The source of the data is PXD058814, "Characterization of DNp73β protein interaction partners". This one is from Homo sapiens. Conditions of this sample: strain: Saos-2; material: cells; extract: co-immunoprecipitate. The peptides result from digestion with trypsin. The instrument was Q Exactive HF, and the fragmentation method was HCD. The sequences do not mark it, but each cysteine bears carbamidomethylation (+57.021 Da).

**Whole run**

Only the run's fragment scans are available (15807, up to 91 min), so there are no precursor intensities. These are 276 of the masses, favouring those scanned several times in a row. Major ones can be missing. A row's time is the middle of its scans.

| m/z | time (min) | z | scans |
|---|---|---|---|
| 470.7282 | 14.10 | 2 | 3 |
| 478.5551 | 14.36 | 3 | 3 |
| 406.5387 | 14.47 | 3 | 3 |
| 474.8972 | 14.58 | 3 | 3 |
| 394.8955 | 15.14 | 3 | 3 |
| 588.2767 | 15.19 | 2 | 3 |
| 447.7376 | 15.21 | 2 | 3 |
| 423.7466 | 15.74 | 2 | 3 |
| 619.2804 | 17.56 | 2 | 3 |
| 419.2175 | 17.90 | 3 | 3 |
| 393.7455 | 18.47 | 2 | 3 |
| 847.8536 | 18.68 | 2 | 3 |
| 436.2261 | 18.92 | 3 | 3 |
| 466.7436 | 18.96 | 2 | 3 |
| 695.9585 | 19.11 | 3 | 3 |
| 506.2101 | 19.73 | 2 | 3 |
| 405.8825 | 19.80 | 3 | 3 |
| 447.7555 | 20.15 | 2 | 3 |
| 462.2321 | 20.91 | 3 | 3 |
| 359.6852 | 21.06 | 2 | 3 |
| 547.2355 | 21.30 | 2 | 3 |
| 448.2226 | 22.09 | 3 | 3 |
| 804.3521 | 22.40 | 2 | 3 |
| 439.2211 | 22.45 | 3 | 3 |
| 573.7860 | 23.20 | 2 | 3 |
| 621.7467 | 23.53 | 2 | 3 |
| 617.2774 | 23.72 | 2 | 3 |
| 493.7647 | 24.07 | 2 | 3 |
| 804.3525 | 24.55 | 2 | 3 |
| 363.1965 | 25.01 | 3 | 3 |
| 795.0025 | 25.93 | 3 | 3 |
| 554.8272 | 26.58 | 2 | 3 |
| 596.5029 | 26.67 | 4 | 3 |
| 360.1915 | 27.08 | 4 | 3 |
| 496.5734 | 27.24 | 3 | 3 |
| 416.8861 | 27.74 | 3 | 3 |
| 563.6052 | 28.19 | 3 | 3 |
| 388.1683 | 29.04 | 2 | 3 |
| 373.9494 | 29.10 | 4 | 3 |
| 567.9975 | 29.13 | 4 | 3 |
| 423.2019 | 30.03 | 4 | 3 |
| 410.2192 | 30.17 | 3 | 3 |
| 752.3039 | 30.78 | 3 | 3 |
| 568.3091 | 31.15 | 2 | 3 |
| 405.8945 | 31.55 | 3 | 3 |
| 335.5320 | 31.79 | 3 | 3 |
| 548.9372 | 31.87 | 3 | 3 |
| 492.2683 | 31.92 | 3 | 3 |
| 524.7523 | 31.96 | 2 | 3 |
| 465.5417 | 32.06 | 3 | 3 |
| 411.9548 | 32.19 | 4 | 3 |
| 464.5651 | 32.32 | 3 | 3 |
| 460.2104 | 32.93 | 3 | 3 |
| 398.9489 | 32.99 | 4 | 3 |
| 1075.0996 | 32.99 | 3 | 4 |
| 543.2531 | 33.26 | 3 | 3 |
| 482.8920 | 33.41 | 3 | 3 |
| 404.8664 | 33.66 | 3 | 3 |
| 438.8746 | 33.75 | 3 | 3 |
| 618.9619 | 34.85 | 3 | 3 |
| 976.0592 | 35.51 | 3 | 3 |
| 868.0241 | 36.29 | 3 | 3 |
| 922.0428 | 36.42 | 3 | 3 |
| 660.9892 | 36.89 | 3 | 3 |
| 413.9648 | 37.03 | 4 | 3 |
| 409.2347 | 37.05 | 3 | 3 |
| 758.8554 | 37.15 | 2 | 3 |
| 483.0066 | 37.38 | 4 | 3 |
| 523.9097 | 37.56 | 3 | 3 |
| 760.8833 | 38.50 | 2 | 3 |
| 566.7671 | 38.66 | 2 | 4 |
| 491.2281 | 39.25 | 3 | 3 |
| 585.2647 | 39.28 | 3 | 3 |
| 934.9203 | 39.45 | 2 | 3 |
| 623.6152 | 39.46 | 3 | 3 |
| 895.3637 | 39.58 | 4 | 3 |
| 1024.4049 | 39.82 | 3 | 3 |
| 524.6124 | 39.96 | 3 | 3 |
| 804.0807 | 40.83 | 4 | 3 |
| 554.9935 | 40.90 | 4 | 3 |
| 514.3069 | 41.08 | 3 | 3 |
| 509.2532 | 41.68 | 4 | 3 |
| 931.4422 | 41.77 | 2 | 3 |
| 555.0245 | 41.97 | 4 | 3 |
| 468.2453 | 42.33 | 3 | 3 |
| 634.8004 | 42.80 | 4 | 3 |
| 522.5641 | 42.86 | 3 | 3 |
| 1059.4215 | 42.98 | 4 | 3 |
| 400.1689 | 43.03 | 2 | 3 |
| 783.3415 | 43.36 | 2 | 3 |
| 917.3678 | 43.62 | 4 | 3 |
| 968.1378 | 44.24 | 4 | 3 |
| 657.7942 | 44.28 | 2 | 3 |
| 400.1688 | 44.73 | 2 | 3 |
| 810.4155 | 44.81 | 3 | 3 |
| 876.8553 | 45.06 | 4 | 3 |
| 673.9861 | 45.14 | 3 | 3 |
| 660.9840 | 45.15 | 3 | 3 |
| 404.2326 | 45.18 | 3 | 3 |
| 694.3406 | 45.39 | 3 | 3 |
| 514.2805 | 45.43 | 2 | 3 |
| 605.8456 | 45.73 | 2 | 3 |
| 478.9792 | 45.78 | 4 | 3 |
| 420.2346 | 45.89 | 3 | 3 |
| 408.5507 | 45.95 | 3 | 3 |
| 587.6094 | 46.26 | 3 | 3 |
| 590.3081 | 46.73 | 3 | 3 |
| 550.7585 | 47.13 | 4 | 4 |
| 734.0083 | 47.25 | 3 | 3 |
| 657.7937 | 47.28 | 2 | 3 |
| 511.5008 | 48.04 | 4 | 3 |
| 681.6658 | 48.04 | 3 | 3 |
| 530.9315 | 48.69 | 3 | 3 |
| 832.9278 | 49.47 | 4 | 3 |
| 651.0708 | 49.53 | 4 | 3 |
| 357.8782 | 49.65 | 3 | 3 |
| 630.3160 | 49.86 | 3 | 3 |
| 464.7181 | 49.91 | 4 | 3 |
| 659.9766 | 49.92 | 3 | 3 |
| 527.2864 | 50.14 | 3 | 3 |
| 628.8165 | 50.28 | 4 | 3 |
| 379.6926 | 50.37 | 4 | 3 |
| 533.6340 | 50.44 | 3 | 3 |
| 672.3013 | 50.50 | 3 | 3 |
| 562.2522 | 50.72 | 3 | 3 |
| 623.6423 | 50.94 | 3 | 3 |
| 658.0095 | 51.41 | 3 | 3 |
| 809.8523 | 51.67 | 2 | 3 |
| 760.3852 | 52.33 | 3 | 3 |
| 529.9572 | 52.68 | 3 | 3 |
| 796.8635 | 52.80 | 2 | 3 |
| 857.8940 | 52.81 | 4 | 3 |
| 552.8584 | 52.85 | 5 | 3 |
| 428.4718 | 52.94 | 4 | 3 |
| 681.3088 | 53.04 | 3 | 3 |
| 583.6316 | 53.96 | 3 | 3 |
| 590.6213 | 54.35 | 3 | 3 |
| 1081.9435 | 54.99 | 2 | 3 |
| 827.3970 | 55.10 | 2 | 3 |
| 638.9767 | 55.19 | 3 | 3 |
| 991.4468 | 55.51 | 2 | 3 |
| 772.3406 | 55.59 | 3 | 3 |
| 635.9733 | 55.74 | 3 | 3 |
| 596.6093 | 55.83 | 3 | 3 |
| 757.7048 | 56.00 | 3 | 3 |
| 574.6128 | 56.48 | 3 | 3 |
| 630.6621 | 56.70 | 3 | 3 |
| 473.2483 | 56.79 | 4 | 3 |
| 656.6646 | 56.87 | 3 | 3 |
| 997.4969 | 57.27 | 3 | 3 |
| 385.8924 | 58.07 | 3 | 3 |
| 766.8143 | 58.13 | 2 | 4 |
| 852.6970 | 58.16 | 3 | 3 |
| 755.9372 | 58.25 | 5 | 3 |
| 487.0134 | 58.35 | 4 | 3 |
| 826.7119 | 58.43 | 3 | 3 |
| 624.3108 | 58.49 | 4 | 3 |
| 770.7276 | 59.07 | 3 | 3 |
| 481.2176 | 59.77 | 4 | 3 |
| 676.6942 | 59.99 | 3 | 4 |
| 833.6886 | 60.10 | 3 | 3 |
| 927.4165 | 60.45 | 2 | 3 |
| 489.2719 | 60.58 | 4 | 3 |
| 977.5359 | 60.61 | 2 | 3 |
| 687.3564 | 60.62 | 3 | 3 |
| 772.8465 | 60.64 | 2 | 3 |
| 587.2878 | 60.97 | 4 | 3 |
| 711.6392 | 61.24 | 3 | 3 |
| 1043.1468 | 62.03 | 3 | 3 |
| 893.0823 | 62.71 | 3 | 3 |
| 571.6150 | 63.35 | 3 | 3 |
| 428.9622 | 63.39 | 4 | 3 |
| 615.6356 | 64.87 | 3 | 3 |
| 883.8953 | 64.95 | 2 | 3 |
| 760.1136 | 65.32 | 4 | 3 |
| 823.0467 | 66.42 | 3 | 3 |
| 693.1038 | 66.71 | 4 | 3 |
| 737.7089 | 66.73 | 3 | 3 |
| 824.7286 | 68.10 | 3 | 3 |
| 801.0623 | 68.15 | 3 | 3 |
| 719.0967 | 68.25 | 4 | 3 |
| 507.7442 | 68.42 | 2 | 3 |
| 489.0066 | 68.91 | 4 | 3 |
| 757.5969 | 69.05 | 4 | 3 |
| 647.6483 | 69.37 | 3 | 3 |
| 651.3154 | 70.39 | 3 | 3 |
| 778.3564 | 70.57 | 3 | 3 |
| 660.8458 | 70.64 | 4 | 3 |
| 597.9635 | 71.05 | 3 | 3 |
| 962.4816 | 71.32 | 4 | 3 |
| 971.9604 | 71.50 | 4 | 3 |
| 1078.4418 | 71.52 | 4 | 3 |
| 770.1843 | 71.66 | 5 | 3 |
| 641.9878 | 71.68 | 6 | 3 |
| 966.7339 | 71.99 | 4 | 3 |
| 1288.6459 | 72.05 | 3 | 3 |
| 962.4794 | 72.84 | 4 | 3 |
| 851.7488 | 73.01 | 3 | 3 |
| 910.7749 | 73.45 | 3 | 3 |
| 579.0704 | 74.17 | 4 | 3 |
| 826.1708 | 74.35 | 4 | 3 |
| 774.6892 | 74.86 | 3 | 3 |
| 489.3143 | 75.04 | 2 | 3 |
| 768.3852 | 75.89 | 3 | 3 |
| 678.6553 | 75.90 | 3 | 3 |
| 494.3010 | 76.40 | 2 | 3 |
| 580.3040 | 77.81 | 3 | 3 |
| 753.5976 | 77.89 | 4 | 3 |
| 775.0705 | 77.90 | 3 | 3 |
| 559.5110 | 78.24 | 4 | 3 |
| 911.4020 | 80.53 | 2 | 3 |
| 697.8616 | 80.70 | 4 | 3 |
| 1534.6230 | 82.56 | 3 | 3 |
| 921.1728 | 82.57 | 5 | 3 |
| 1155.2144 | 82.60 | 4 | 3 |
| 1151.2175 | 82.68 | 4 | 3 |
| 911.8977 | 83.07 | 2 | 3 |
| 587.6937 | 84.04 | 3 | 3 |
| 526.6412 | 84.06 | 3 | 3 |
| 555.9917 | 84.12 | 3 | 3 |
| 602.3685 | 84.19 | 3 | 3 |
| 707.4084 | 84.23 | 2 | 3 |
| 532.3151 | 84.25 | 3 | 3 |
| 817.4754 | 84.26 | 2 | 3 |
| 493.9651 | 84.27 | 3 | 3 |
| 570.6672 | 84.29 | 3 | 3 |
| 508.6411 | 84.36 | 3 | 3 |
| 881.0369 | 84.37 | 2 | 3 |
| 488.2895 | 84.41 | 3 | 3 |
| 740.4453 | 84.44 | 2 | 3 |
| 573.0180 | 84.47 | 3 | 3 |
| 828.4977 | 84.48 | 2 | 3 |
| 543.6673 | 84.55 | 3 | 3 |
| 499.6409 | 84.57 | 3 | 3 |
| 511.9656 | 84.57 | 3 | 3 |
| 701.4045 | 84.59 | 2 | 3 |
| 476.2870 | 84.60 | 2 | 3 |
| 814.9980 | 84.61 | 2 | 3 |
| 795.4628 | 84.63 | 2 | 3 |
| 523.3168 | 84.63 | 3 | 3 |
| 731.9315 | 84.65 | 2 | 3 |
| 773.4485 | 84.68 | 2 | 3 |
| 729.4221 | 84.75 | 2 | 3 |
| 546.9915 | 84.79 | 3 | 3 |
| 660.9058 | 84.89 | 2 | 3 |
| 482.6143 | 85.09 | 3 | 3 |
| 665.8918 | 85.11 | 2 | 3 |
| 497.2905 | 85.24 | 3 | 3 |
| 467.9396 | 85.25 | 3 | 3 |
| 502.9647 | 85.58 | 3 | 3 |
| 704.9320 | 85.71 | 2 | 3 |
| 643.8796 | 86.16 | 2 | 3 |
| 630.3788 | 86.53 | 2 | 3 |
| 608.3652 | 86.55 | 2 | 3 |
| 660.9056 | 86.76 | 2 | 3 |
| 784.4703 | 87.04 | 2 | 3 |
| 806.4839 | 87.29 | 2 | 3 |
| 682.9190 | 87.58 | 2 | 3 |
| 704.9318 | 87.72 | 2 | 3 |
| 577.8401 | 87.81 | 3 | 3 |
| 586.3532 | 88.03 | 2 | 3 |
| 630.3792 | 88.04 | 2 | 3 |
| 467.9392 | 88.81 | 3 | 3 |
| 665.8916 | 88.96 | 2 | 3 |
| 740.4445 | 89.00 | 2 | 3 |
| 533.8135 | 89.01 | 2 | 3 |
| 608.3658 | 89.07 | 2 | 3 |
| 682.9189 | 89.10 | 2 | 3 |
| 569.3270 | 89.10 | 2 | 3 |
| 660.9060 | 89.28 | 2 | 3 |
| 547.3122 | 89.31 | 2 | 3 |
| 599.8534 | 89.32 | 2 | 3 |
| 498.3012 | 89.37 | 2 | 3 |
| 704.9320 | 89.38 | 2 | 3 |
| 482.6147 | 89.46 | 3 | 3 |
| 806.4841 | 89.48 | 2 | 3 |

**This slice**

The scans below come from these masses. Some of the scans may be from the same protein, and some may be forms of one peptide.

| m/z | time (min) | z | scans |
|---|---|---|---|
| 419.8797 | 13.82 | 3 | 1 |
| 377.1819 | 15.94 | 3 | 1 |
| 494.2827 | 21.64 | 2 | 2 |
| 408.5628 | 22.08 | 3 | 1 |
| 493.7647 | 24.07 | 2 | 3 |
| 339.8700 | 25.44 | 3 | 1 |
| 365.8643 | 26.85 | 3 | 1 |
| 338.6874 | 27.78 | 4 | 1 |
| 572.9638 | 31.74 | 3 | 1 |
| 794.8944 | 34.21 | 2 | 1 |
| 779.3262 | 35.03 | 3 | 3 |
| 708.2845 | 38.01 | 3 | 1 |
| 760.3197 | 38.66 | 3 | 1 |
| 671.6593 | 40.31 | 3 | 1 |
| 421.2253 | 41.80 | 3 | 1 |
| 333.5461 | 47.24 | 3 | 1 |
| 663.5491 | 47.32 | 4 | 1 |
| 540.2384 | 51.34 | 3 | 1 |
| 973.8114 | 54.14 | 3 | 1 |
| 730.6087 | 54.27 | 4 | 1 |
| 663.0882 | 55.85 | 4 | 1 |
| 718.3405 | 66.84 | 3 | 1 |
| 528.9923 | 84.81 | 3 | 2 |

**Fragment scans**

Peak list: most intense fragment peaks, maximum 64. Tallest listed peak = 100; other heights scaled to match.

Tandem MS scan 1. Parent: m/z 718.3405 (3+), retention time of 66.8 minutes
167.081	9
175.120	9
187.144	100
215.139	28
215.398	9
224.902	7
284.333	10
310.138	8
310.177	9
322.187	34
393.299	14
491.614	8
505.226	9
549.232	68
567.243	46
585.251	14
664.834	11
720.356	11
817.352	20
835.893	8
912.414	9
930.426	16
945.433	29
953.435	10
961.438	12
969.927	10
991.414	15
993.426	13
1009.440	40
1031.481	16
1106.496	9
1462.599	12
Assigned peaks: y1 175.12 | y2 322.19 | y8 1009.44 | y8^2 505.23 | y16^2 969.93 | b2 215.14 | b9 1031.48 | y8-18 991.41 | y16-17^2 961.44 | a2 187.14
Proposed sequence: TLSEDDLKEIPAEQM(ox)DFR
Estimated confidence: 90%
Close rivals: none in contention
Source protein: Myosin light chain kinase, smooth muscle (MYLK, Q15746)

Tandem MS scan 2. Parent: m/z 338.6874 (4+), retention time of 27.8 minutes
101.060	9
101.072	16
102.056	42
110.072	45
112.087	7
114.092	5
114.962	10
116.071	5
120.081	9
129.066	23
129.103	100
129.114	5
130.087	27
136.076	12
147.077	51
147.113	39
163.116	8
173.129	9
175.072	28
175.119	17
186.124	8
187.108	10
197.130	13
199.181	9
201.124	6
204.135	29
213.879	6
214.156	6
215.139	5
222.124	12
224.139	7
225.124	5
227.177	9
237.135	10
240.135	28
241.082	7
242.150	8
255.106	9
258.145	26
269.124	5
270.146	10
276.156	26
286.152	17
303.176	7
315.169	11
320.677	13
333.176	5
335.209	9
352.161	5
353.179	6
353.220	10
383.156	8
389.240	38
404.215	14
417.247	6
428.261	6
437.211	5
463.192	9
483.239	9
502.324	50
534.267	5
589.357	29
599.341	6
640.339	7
Assigned peaks: y1 147.11 | y2 204.14 | y3 333.18 | y4 404.22 | y6 640.34 | y6^2 320.68 | y1-18 129.10 | y1-17 130.09 | y2-18 186.12 | y2-17 187.11 | y3-18 315.17 | y9-17^2 483.24 | b2-17 240.14 | b2-18^2 120.08 | b3-17 353.22 | a1 101.07 | internal DVH 352.16 | immonium E 102.06 | immonium H 110.07
Proposed sequence: QKLQDVHVAEGK
Estimated confidence: 90%
Close rivals: none in contention
Source protein: Myosin light chain kinase, smooth muscle (MYLK, Q15746)

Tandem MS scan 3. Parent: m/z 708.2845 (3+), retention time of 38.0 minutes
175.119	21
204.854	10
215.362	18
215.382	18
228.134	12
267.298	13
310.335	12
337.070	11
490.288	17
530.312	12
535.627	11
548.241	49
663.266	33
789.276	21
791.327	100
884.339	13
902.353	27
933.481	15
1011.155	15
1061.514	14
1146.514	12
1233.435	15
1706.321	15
Assigned peaks: y1 175.12 | y6 548.24 | y7 663.27 | y9 791.33 | b7 789.28 | b8 902.35 | b12 1233.44 | b8-18 884.34 | internal VGA 228.13
Proposed sequence: EPASCEDLCGGGVGADGGGSDR
Estimated confidence: 90%
Close rivals: none in contention
Source protein: Myosin light chain kinase, smooth muscle (MYLK, Q15746)

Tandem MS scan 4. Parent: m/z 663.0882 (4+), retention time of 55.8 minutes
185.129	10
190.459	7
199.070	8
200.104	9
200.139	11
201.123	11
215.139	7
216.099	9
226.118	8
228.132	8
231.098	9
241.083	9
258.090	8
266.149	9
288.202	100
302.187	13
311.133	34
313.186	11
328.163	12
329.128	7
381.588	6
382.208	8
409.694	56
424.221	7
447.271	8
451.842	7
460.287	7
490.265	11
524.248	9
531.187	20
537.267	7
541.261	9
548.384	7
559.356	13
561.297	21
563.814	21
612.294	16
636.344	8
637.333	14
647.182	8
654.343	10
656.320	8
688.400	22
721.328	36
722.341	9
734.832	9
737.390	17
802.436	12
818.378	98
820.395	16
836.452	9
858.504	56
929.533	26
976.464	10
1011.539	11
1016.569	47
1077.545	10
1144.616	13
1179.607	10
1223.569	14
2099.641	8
Assigned peaks: y2 288.20 | y4 490.27 | y5 561.30 | y6 721.33 | y7 818.38 | y7^2 409.69 | y9 976.46 | y10^2 524.25 | b2 200.10 | b3 328.16 | y12-18 1223.57 | y12-18^2 612.29 | b3-17 311.13 | b6-18 636.34 | b6-17 637.33 | b7-18 737.39 | b8-18 836.45 | internal TV 201.12 | internal LT 215.14 | internal PAG 226.12 | internal PC 258.09 | internal PPA 266.15 | internal PCA 329.13 | internal PPAGT 424.22 | internal PCASD 531.19
Proposed sequence: QAQVNLTVVDKPDPPAGTPCASDIR
Estimated confidence: 90%
Close rivals: none in contention
Source protein: Myosin light chain kinase, smooth muscle (MYLK, Q15746)

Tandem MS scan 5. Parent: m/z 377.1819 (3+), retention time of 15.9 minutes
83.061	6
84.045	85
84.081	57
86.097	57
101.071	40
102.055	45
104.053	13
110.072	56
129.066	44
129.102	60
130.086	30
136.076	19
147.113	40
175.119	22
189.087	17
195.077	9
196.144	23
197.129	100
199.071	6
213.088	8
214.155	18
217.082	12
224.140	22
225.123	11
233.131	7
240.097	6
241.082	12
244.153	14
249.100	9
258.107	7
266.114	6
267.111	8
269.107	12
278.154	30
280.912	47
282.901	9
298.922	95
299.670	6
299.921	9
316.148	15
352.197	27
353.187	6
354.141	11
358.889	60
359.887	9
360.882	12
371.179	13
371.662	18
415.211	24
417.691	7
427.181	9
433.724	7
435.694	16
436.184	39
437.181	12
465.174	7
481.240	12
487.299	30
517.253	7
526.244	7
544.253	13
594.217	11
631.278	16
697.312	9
Assigned peaks: y1 147.11 | y2 278.15 | y3 415.21 | y4 544.25 | y5 631.28 | y5^2 316.15 | y1-18 129.10 | y1-17 130.09 | y4-18 526.24 | y6-18^2 371.66 | y7-18^2 435.69 | y7-17^2 436.18 | b2-18 224.14 | b2-17 225.12 | b3-18 352.20 | b3-17 353.19 | b4-18 481.24 | b6-18 697.31 | b7-18^2 417.69 | a1 101.07 | a2 214.16 | parent-18^3 371.18 | internal SEH 354.14 | immonium E-18 84.05 | immonium K-17 84.08 | immonium L/I 86.10 | immonium E 102.06 | immonium M 104.05 | immonium H 110.07
Proposed sequence: QIQESEHMK
Estimated confidence: 99%
Close rivals: none in contention
Source protein: Myosin light chain kinase, smooth muscle (MYLK, Q15746)

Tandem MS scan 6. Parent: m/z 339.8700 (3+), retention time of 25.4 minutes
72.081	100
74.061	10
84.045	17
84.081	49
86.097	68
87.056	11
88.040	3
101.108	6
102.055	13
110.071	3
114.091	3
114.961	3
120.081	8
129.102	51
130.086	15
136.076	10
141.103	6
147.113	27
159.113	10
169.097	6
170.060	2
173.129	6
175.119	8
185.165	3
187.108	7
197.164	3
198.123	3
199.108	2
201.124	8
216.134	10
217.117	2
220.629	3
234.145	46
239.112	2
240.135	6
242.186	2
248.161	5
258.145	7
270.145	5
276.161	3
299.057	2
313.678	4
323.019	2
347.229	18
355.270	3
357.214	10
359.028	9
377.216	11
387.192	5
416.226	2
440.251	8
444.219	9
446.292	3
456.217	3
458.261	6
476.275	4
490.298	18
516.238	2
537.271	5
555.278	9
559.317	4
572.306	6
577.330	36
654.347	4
Assigned peaks: y1 147.11 | y1^2 74.06 | y2 234.15 | y3 347.23 | b2 258.15 | b3 357.21 | b4 458.26 | b5 572.31 | y1-18 129.10 | y1-17 130.09 | y2-18 216.13 | y2-17 217.12 | b2-18 240.14 | b4-18 440.25 | b4-18^2 220.63 | b5-17 555.28 | b6-17 654.35 | a1 101.11 | internal VT-28 173.13 | internal VT 201.12 | immonium V 72.08 | immonium E-18 84.05 | immonium K-17 84.08 | immonium L/I 86.10 | immonium N 87.06 | immonium E 102.06
Proposed sequence: KEVTNVISK
Estimated confidence: 99%
Close rivals: none in contention
Source protein: Myosin light chain kinase, smooth muscle (MYLK, Q15746)

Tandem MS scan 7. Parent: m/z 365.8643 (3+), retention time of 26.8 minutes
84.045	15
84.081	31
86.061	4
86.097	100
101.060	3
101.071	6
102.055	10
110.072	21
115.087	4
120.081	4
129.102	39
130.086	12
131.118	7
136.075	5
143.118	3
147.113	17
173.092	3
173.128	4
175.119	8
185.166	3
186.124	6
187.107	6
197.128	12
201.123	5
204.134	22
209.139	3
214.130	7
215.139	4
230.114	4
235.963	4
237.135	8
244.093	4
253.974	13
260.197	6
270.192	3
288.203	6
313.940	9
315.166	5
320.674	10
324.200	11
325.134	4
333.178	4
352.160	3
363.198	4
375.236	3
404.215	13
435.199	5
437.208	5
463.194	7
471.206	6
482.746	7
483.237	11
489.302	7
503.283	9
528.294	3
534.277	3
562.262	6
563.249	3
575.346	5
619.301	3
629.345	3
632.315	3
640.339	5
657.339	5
Relative to scan 2, this peptide measures about 256.15 Da lighter. Recurring here: scan 2's y1, y2, y3, y4, y6 and y6^2.
Assigned peaks: y1 147.11 | y2 204.13 | y3 333.18 | y4 404.22 | y5 503.28 | y6 640.34 | y6^2 320.67 | y1-18 129.10 | y1-17 130.09 | y2-18 186.12 | y2-17 187.11 | y3-18 315.17 | y9-18^2 482.75 | y9-17^2 483.24 | internal VH-28 209.14 | internal VH 237.14 | internal QD 244.09 | internal DVH 352.16 | immonium E-18 84.05 | immonium K-17 84.08 | immonium L/I 86.10 | immonium Q 101.07 | immonium E 102.06 | immonium H 110.07
Proposed sequence: LQDVHVAEGK
Estimated confidence: 99%
Close rivals: none in contention
Source protein: Myosin light chain kinase, smooth muscle (MYLK, Q15746)

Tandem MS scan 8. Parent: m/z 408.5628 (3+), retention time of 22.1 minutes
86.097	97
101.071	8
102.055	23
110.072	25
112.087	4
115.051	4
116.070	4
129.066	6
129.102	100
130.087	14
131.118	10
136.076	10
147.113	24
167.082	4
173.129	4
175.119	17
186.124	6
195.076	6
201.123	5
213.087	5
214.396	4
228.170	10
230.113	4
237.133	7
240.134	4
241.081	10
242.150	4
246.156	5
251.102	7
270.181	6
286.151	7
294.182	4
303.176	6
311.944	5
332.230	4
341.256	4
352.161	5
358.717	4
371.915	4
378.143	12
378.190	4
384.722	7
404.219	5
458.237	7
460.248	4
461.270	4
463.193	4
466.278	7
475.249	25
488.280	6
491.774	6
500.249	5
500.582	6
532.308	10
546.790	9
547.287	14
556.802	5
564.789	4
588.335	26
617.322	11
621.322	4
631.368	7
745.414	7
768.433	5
Against scan 7, this peptide measures about 128.10 Da heavier. Recurring here: that scan's y1. Shifted by that mass: that scan's y2 to 332.23 (y3 here), y3 to 461.27 (y4 here), y4 to 532.31 (y5 here), y5 to 631.37 (y6 here), y6 to 768.43 (y7 here).
Assigned peaks: y1 147.11 | y3 332.23 | y4 461.27 | y5 532.31 | y6 631.37 | y7 768.43 | y7^2 384.72 | y9^2 491.77 | b2 242.15 | b9^2 475.25 | y1-18 129.10 | y1-17 130.09 | y10-18^2 546.79 | y10-17^2 547.29 | b7-18 745.41 | internal DVH 352.16 | immonium L/I 86.10 | immonium Q 101.07 | immonium E 102.06 | immonium H 110.07
Proposed sequence: LQDVHVAEGKK
Estimated confidence: 99%
Close rivals: none in contention
Source protein: Myosin light chain kinase, smooth muscle (MYLK, Q15746)

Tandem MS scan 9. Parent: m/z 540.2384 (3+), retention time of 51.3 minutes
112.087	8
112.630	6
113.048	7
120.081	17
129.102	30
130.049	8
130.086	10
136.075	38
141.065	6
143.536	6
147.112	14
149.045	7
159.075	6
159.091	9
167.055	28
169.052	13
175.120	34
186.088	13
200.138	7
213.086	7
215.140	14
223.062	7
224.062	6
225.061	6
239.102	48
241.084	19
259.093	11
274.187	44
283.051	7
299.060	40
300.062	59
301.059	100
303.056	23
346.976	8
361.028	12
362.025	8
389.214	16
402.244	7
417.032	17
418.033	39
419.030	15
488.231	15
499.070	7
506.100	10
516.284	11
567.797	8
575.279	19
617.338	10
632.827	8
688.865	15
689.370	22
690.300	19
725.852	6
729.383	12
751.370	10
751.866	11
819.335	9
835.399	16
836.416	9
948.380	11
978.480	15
Assigned peaks: y1 175.12 | y2 274.19 | y3 389.21 | y5 575.28 | y6 690.30 | y7 819.34 | y8 948.38 | b2 186.09 | immonium R-17 112.09 | immonium W 159.09
Proposed sequence: GQGWLEEEDGEDVR
Estimated confidence: 99%
Close rivals: none in contention
Source protein: Myosin light chain kinase, smooth muscle (MYLK, Q15746)

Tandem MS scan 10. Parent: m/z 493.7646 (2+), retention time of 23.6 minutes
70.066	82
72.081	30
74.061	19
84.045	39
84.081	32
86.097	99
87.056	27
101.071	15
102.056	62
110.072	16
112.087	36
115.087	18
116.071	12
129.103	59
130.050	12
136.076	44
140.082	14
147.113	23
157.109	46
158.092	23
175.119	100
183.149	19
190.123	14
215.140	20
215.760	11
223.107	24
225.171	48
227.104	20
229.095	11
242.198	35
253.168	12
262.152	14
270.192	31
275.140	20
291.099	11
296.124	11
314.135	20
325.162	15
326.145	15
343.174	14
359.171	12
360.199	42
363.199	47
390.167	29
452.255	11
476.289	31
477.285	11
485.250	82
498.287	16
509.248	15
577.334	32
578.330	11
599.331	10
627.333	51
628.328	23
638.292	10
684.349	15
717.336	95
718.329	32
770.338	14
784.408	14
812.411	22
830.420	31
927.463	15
Assigned peaks: y1 175.12 | y3 360.20 | y6 717.34 | y6^2 359.17 | y7 830.42 | b2 270.19 | b4 498.29 | b5 627.33 | b6 684.35 | b7 812.41 | y1-18 157.11 | y1-17 158.09 | y3-17 343.17 | b2-17 253.17 | a2 242.20 | a5 599.33 | parent-17^2 485.25 | immonium P 70.07 | immonium E-18 84.05 | immonium L/I 86.10 | immonium Q 101.07 | immonium E 102.06 | immonium R-17 112.09
Proposed sequence: RIPMEGQR
Estimated confidence: 99%
Close rivals: none in contention
Source protein: Myosin light chain kinase, smooth muscle (MYLK, Q15746)

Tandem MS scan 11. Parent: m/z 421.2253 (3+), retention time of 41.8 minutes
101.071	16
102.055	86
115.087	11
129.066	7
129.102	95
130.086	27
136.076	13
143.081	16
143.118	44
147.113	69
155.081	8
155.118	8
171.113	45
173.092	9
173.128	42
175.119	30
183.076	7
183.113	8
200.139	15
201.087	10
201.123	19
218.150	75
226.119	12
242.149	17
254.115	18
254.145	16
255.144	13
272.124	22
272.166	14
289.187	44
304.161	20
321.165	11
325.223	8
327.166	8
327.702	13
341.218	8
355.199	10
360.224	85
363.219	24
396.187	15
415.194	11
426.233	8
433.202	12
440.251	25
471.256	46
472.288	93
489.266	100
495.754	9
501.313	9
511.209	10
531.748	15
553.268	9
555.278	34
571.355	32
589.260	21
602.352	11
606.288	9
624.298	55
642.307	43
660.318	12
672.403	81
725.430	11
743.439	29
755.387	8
Assigned peaks: y1 147.11 | y2 218.15 | y3 289.19 | y4 360.22 | y5 489.27 | y6 602.35 | b3^2 173.09 | b6 660.32 | y1-18 129.10 | y1-17 130.09 | y2-18 200.14 | y2-17 201.12 | y5-18 471.26 | b3-18 327.17 | b4-18 440.25 | b5-18 555.28 | b6-18 642.31 | b7-18 755.39 | a1 102.06 | internal AA-28 115.09 | internal AA 143.08 | internal EA-18 183.08 | internal EA 201.09 | internal EAA-18 254.12 | internal EAA 272.12
Proposed sequence: ESKLDSLEAAAK
Estimated confidence: 99%
Close rivals: none in contention
Source protein: Myosin light chain kinase, smooth muscle (MYLK, Q15746)

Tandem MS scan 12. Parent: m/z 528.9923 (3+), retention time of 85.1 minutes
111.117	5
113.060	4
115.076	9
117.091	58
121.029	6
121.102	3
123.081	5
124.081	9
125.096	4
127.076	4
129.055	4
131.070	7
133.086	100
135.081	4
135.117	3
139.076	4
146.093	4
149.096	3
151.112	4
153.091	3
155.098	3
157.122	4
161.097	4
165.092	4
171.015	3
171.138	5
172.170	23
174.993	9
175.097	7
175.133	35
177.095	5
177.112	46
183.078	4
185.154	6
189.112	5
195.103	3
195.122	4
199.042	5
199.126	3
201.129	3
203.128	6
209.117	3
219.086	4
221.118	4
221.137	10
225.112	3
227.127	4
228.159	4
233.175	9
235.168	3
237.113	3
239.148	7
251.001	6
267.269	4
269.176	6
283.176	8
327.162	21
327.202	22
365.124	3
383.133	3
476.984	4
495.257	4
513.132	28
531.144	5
Assigned peaks: none made
Proposed sequence: none found

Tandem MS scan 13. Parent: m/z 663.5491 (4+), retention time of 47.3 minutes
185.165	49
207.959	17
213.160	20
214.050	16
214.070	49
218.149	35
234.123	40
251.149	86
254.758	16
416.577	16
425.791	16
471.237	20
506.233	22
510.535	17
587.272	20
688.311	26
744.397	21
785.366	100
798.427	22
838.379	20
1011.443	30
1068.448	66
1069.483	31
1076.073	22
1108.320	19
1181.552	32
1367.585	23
Assigned peaks: none made
Proposed sequence: no peptide assigned

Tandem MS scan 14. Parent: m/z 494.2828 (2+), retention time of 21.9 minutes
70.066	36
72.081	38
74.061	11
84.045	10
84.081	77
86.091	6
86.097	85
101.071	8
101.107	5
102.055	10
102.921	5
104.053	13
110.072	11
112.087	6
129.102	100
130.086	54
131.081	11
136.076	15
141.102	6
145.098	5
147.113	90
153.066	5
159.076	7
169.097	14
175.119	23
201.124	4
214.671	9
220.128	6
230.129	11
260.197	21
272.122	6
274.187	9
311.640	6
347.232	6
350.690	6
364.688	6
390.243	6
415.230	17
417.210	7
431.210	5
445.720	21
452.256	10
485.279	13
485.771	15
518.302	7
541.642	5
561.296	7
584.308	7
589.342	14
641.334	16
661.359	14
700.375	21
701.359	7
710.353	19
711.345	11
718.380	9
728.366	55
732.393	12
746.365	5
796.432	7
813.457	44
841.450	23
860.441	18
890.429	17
Assigned peaks: y1 147.11 | y2 260.20 | y3 347.23 | y6 589.34 | y7 718.38 | b5 584.31 | b6 641.33 | b7 728.37 | b7^2 364.69 | b8 841.45 | y1-18 129.10 | y1-17 130.09 | y7-18 700.38 | y7-17 701.36 | y7-18^2 350.69 | y8-18 813.46 | b7-18 710.35 | b7-17 711.35 | parent-18^2 485.28 | parent-17^2 485.77 | internal SL 201.12 | immonium E-18 84.05 | immonium K-17 84.08 | immonium L/I 86.10 | immonium K 101.11 | immonium E 102.06 | immonium R-17 112.09
Proposed sequence: RLENAGSLK
Estimated confidence: 99%
Close rivals: none in contention
Source protein: Myosin light chain kinase, smooth muscle (MYLK, Q15746)

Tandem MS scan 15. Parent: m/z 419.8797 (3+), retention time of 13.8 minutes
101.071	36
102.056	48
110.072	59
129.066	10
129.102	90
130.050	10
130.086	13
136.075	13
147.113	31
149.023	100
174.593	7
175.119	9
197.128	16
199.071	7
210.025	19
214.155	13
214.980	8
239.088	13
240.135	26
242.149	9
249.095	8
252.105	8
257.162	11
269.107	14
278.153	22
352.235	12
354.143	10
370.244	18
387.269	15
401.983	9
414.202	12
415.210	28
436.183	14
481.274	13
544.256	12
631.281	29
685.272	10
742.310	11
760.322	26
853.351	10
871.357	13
Relative to scan 5, this peptide measures about 128.09 Da heavier. The peaks in common include that scan's y1, y2, y3, y4 and y5.
Assigned peaks: y1 147.11 | y2 278.15 | y3 415.21 | y4 544.26 | y5 631.28 | y6 760.32 | b2 257.16 | b3 370.24 | y1-18 129.10 | y1-17 130.09 | y6-18 742.31 | y7-17 871.36 | y7-17^2 436.18 | b2-17 240.14 | b3-18 352.24 | b4-17 481.27 | parent-17^3 414.20 | internal QI-28 214.16 | internal QI 242.15 | internal HM 269.11 | internal SEH 354.14 | immonium Q 101.07 | immonium E 102.06 | immonium H 110.07
Proposed sequence: KQIQESEHMK
Estimated confidence: 99%
Close rivals: none in contention
Source protein: Myosin light chain kinase, smooth muscle (MYLK, Q15746)

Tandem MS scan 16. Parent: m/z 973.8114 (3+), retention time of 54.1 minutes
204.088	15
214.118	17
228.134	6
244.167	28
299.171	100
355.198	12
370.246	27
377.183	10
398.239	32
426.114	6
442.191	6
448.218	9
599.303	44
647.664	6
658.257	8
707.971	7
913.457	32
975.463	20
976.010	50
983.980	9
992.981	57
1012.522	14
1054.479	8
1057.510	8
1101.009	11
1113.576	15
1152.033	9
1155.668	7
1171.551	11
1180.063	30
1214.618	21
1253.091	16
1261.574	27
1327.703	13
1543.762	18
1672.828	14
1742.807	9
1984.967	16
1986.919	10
Assigned peaks: y2 244.17 | y5 599.30 | y8 913.46 | y9 1012.52 | y10 1113.58 | y11 1214.62 | y12 1327.70 | y14 1543.76 | y15 1672.83 | y18 1984.97 | y18^2 992.98 | y19^2 1057.51 | y20^2 1101.01 | y22^2 1180.06 | y23^2 1261.57 | b3 299.17 | b4 398.24 | y3-18 355.20 | y18-18^2 983.98 | y22-17^2 1171.55 | y23-17^2 1253.09 | b22-18^2 1152.03 | a4 370.25 | internal NV 214.12 | internal IN 228.13 | internal NVY 377.18 | internal EPSQ 442.19
Proposed sequence: AINVYGTSEPSQESELTTVGEKPEEPK
Estimated confidence: 99%
Close rivals: none in contention
Source protein: Myosin light chain kinase, smooth muscle (MYLK, Q15746)

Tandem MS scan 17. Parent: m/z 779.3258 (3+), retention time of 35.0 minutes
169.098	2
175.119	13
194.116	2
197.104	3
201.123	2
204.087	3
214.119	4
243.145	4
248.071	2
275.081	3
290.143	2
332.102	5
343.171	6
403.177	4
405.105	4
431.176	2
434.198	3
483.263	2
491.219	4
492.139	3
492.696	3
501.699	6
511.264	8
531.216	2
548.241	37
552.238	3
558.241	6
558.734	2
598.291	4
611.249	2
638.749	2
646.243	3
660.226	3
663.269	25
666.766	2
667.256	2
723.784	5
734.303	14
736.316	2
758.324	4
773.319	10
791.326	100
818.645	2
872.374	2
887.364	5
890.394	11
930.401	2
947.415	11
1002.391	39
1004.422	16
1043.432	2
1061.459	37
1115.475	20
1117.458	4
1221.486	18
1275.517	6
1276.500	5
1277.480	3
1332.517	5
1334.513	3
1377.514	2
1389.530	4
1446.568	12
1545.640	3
Against scan 3, this peptide measures about 213.12 Da heavier. Shared peaks include that scan's y1, y6, y7 and y9. Shifted by that mass: that scan's b7 to 1002.39 (b9 here), b8 to 1115.48 (b10 here), b12 to 1446.57 (b14 here).
Assigned peaks: y1 175.12 | y2 290.14 | y4 434.20 | y5 491.22 | y6 548.24 | y7 663.27 | y8 734.30 | y9 791.33 | y10 890.39 | y11 947.42 | y13 1061.46 | y14 1221.49 | y14^2 611.25 | b3 343.17 | b5 511.26 | b6 598.29 | b7 758.32 | b8 887.36 | b9 1002.39 | b9^2 501.70 | b10 1115.48 | b10^2 558.24 | b11 1275.52 | b12 1332.52 | b12^2 666.77 | b14 1446.57 | b14^2 723.78 | b15 1545.64 | b15^2 773.32 | y6-17 531.22 | y7-17 646.24 | y10-18 872.37 | b2-17 197.10 | b9-18^2 492.70 | a5 483.26 | internal PA 169.10 | internal GGV 214.12 | internal SC 248.07 | internal CGG 275.08 | internal CGGG 332.10 | internal CED 405.11 | internal SCED 492.14 | internal PASCED 660.23
Proposed sequence: GREPASCEDLCGGGVGADGGGSDR
Estimated confidence: 99%
Close rivals: none in contention
Source protein: Myosin light chain kinase, smooth muscle (MYLK, Q15746)

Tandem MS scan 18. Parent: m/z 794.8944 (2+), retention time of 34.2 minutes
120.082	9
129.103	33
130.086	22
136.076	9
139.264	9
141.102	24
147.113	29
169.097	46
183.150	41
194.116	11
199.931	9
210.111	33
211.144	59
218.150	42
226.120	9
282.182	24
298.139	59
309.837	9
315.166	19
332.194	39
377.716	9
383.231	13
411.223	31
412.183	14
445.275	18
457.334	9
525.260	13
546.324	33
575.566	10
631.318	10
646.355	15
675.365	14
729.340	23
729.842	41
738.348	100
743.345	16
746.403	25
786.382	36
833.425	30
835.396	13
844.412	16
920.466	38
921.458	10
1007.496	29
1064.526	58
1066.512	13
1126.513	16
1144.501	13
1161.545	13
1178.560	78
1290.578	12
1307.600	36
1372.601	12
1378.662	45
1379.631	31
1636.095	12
Assigned peaks: y1 147.11 | y2 218.15 | y3 332.19 | y4 445.28 | y5 546.32 | y6 675.37 | y7 746.40 | y8 833.43 | y9 920.47 | y10 1007.50 | y11 1064.53 | y12 1178.56 | y13 1307.60 | y14 1378.66 | y15^2 738.35 | b2 211.14 | b3 282.18 | b4 411.22 | b5 525.26 | b12 1144.50 | y1-18 129.10 | y1-17 130.09 | y3-17 315.17 | y12-17 1161.55 | y13-17 1290.58 | y15-18^2 729.34 | y15-17^2 729.84 | b12-18 1126.51 | a2 183.15 | a4 383.23 | parent-17^2 786.38 | internal PA-28 141.10 | internal PA 169.10 | internal PAE 298.14 | internal PAEN 412.18
Proposed sequence: LPAENGSSSAETLNAK
Estimated confidence: 99%
Close rivals: none in contention
Source protein: Myosin light chain kinase, smooth muscle (MYLK, Q15746)

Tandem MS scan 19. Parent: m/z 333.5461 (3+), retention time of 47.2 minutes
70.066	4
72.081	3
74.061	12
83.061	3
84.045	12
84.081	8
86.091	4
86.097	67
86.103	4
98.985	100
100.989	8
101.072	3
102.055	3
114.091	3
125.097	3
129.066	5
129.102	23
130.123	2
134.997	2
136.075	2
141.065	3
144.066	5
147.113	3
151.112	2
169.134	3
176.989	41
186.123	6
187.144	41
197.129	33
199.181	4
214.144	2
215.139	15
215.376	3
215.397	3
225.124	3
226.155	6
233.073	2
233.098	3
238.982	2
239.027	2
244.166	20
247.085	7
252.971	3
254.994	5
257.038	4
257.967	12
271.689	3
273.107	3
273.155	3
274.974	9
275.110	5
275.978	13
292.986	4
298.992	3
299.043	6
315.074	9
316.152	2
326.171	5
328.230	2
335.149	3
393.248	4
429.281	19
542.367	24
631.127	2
Assigned peaks: y1 147.11 | y1^2 74.06 | y2 244.17 | y4 429.28 | y5 542.37 | y5^2 271.69 | y6^2 328.23 | y1-18 129.10 | y2-18 226.16 | b2-18 225.12 | b3-18 326.17 | a1 102.06 | a2 215.14 | immonium P 70.07 | immonium E-18 84.05 | immonium K-17 84.08 | immonium L/I 86.10
Proposed sequence: ELTLLGKPK
Estimated confidence: 99%
Close rivals: none in contention
Source protein: Transcription factor A, mitochondrial (TFAM, Q00059)

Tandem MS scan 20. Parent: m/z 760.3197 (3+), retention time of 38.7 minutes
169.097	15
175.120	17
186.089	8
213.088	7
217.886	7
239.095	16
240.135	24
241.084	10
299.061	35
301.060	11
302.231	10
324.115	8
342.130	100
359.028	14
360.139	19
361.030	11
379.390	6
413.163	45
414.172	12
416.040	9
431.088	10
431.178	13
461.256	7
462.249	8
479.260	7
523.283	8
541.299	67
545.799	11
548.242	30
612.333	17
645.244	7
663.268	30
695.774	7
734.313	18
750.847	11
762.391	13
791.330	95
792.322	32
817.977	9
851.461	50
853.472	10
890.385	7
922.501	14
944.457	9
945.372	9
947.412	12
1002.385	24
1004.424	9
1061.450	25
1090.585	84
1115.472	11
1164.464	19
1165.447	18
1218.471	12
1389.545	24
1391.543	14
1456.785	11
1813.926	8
Against scan 17, this peptide measures about 57.02 Da lighter. Shared peaks include scan 17's y1, y6, y7, y8, y9, y10, y11 and y13. Shifted by that mass: scan 17's b9 to 945.37 (b8 here), b14 to 1389.55 (b13 here).
Assigned peaks: y1 175.12 | y6 548.24 | y7 663.27 | y8 734.31 | y9 791.33 | y10 890.39 | y11 947.41 | y12 1004.42 | y13 1061.45 | b8 945.37 | b10 1218.47 | b13 1389.55
Proposed sequence: REPASCEDLCGGGVGADGGGSDR
Estimated confidence: 90%
Close rivals: none in contention
Source protein: Myosin light chain kinase, smooth muscle (MYLK, Q15746)

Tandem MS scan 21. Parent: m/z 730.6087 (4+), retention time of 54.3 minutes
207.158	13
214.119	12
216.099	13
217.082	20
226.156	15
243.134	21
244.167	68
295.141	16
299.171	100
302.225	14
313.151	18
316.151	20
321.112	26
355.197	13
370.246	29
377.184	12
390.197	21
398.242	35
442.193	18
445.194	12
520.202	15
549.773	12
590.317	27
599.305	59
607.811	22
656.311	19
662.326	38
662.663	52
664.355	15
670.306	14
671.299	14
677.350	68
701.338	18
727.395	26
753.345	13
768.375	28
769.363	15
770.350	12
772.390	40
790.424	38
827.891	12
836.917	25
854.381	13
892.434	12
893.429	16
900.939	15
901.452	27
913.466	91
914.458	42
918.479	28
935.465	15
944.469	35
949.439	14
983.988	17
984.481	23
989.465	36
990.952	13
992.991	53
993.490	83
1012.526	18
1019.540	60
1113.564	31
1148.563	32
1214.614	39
Same neutral mass as scan 16, in a different charge state and at about the same time. The peaks in common include scan 16's b4, y2, y5, y8, y9, y10, y11 and y18^2.
Assigned peaks: y2 244.17 | y5 599.31 | y6 727.40 | y6^3 243.13 | y8 913.47 | y9 1012.53 | y10 1113.56 | y11 1214.61 | y11^2 607.81 | y12^2 664.36 | y14^2 772.39 | y15^2 836.92 | y16^2 900.94 | y17^2 944.47 | y18^2 992.99 | y18^3 662.33 | b3 299.17 | b4 398.24 | b9 935.47 | y2-18 226.16 | y3-18 355.20 | y16-17^2 892.43 | y18-18^2 983.99 | y18-17^2 984.48 | a4 370.25 | internal NV 214.12 | internal SQ 216.10 | internal SE 217.08 | internal PSQ-18 295.14 | internal PSQ 313.15 | internal NVY 377.18 | internal EPSQ 442.19 | y18^3 M+1 662.66 | y18^2 M+1 993.49
Proposed sequence: AINVYGTSEPSQESELTTVGEKPEEPK
Estimated confidence: 99%
Close rivals: none in contention
Source protein: Myosin light chain kinase, smooth muscle (MYLK, Q15746)

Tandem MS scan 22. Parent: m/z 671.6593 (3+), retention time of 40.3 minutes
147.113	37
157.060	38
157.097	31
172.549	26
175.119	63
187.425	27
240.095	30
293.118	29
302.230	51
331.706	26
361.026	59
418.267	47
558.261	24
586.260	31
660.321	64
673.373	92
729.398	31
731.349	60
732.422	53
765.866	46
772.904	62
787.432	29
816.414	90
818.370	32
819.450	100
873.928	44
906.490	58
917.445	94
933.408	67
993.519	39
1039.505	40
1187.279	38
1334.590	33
Assigned peaks: y1 147.11 | y4 418.27 | y7 732.42 | y8 819.45 | y9 906.49 | y10 993.52 | b6 660.32 | b7 731.35 | b9 933.41
Proposed sequence: KSSELDASDSSSSSNLSLAK
Estimated confidence: 90%
Close rivals: none in contention
Source protein: MAP/microtubule affinity-regulating kinase 3 (MARK3, P27448)

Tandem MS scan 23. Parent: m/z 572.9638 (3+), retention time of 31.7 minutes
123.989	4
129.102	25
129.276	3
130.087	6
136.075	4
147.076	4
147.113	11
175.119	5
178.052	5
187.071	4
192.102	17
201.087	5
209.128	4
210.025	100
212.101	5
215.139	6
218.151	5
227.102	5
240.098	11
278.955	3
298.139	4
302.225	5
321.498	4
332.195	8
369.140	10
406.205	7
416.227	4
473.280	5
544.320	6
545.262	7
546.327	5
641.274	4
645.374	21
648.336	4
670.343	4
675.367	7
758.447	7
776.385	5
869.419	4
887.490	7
Compared with scan 18, the neutral mass is about 128.10 Da heavier. Shared peaks include that scan's y1, y2, y3, y5 and y6.
Assigned peaks: y1 147.11 | y2 218.15 | y3 332.20 | y5 546.33 | y6 675.37 | y1-18 129.10 | y1-17 130.09
Proposed sequence: KLPAENGSSSAETLNAK
Estimated confidence: 90%
Close rivals: none in contention
Source protein: Myosin light chain kinase, smooth muscle (MYLK, Q15746)

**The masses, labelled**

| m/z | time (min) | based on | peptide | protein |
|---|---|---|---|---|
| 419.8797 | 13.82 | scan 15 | KQIQESEHMK | MYLK |
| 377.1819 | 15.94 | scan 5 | QIQESEHMK | MYLK |
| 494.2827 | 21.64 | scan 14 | RLENAGSLK | MYLK |
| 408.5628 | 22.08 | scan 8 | LQDVHVAEGKK | MYLK |
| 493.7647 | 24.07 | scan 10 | RIPMEGQR | MYLK |
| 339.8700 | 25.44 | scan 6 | KEVTNVISK | MYLK |
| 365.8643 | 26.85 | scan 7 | LQDVHVAEGK | MYLK |
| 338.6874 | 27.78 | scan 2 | QKLQDVHVAEGK | MYLK |
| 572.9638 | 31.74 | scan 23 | KLPAENGSSSAETLNAK | MYLK |
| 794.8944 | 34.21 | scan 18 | LPAENGSSSAETLNAK | MYLK |
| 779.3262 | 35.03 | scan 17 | GREPASCEDLCGGGVGADGGGSDR | MYLK |
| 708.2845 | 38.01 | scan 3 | EPASCEDLCGGGVGADGGGSDR | MYLK |
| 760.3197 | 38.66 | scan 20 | REPASCEDLCGGGVGADGGGSDR | MYLK |
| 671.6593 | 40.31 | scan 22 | KSSELDASDSSSSSNLSLAK | MARK3 |
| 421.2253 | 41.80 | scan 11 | ESKLDSLEAAAK | MYLK |
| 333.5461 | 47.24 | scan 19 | ELTLLGKPK | TFAM |
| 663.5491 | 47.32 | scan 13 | unlabelled | - |
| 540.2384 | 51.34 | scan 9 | GQGWLEEEDGEDVR | MYLK |
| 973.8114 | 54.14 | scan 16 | AINVYGTSEPSQESELTTVGEKPEEPK | MYLK |
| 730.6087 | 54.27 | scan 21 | AINVYGTSEPSQESELTTVGEKPEEPK | MYLK |
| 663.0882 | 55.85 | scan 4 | QAQVNLTVVDKPDPPAGTPCASDIR | MYLK |
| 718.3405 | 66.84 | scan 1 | TLSEDDLKEIPAEQM(ox)DFR | MYLK |
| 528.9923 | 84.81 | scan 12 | probably an ethoxylated polymer, one of a series with steps of C2H4O | - |

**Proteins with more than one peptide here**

- Scans 1, 2, 3, 4, 5, 6, 7, 8, 9, 10, 11, 14, 15, 16, 17, 18, 20, 21 and 23: 18 peptides of Myosin light chain kinase, smooth muscle (MYLK, Q15746). These scans cover residues 273-293, 402-409, 822-845, 857-870, 909-926, 990-1006, 1102-1114, 1276-1285, 1320-1344, 1406-1432 and 1611-1619 of its 1914 residues.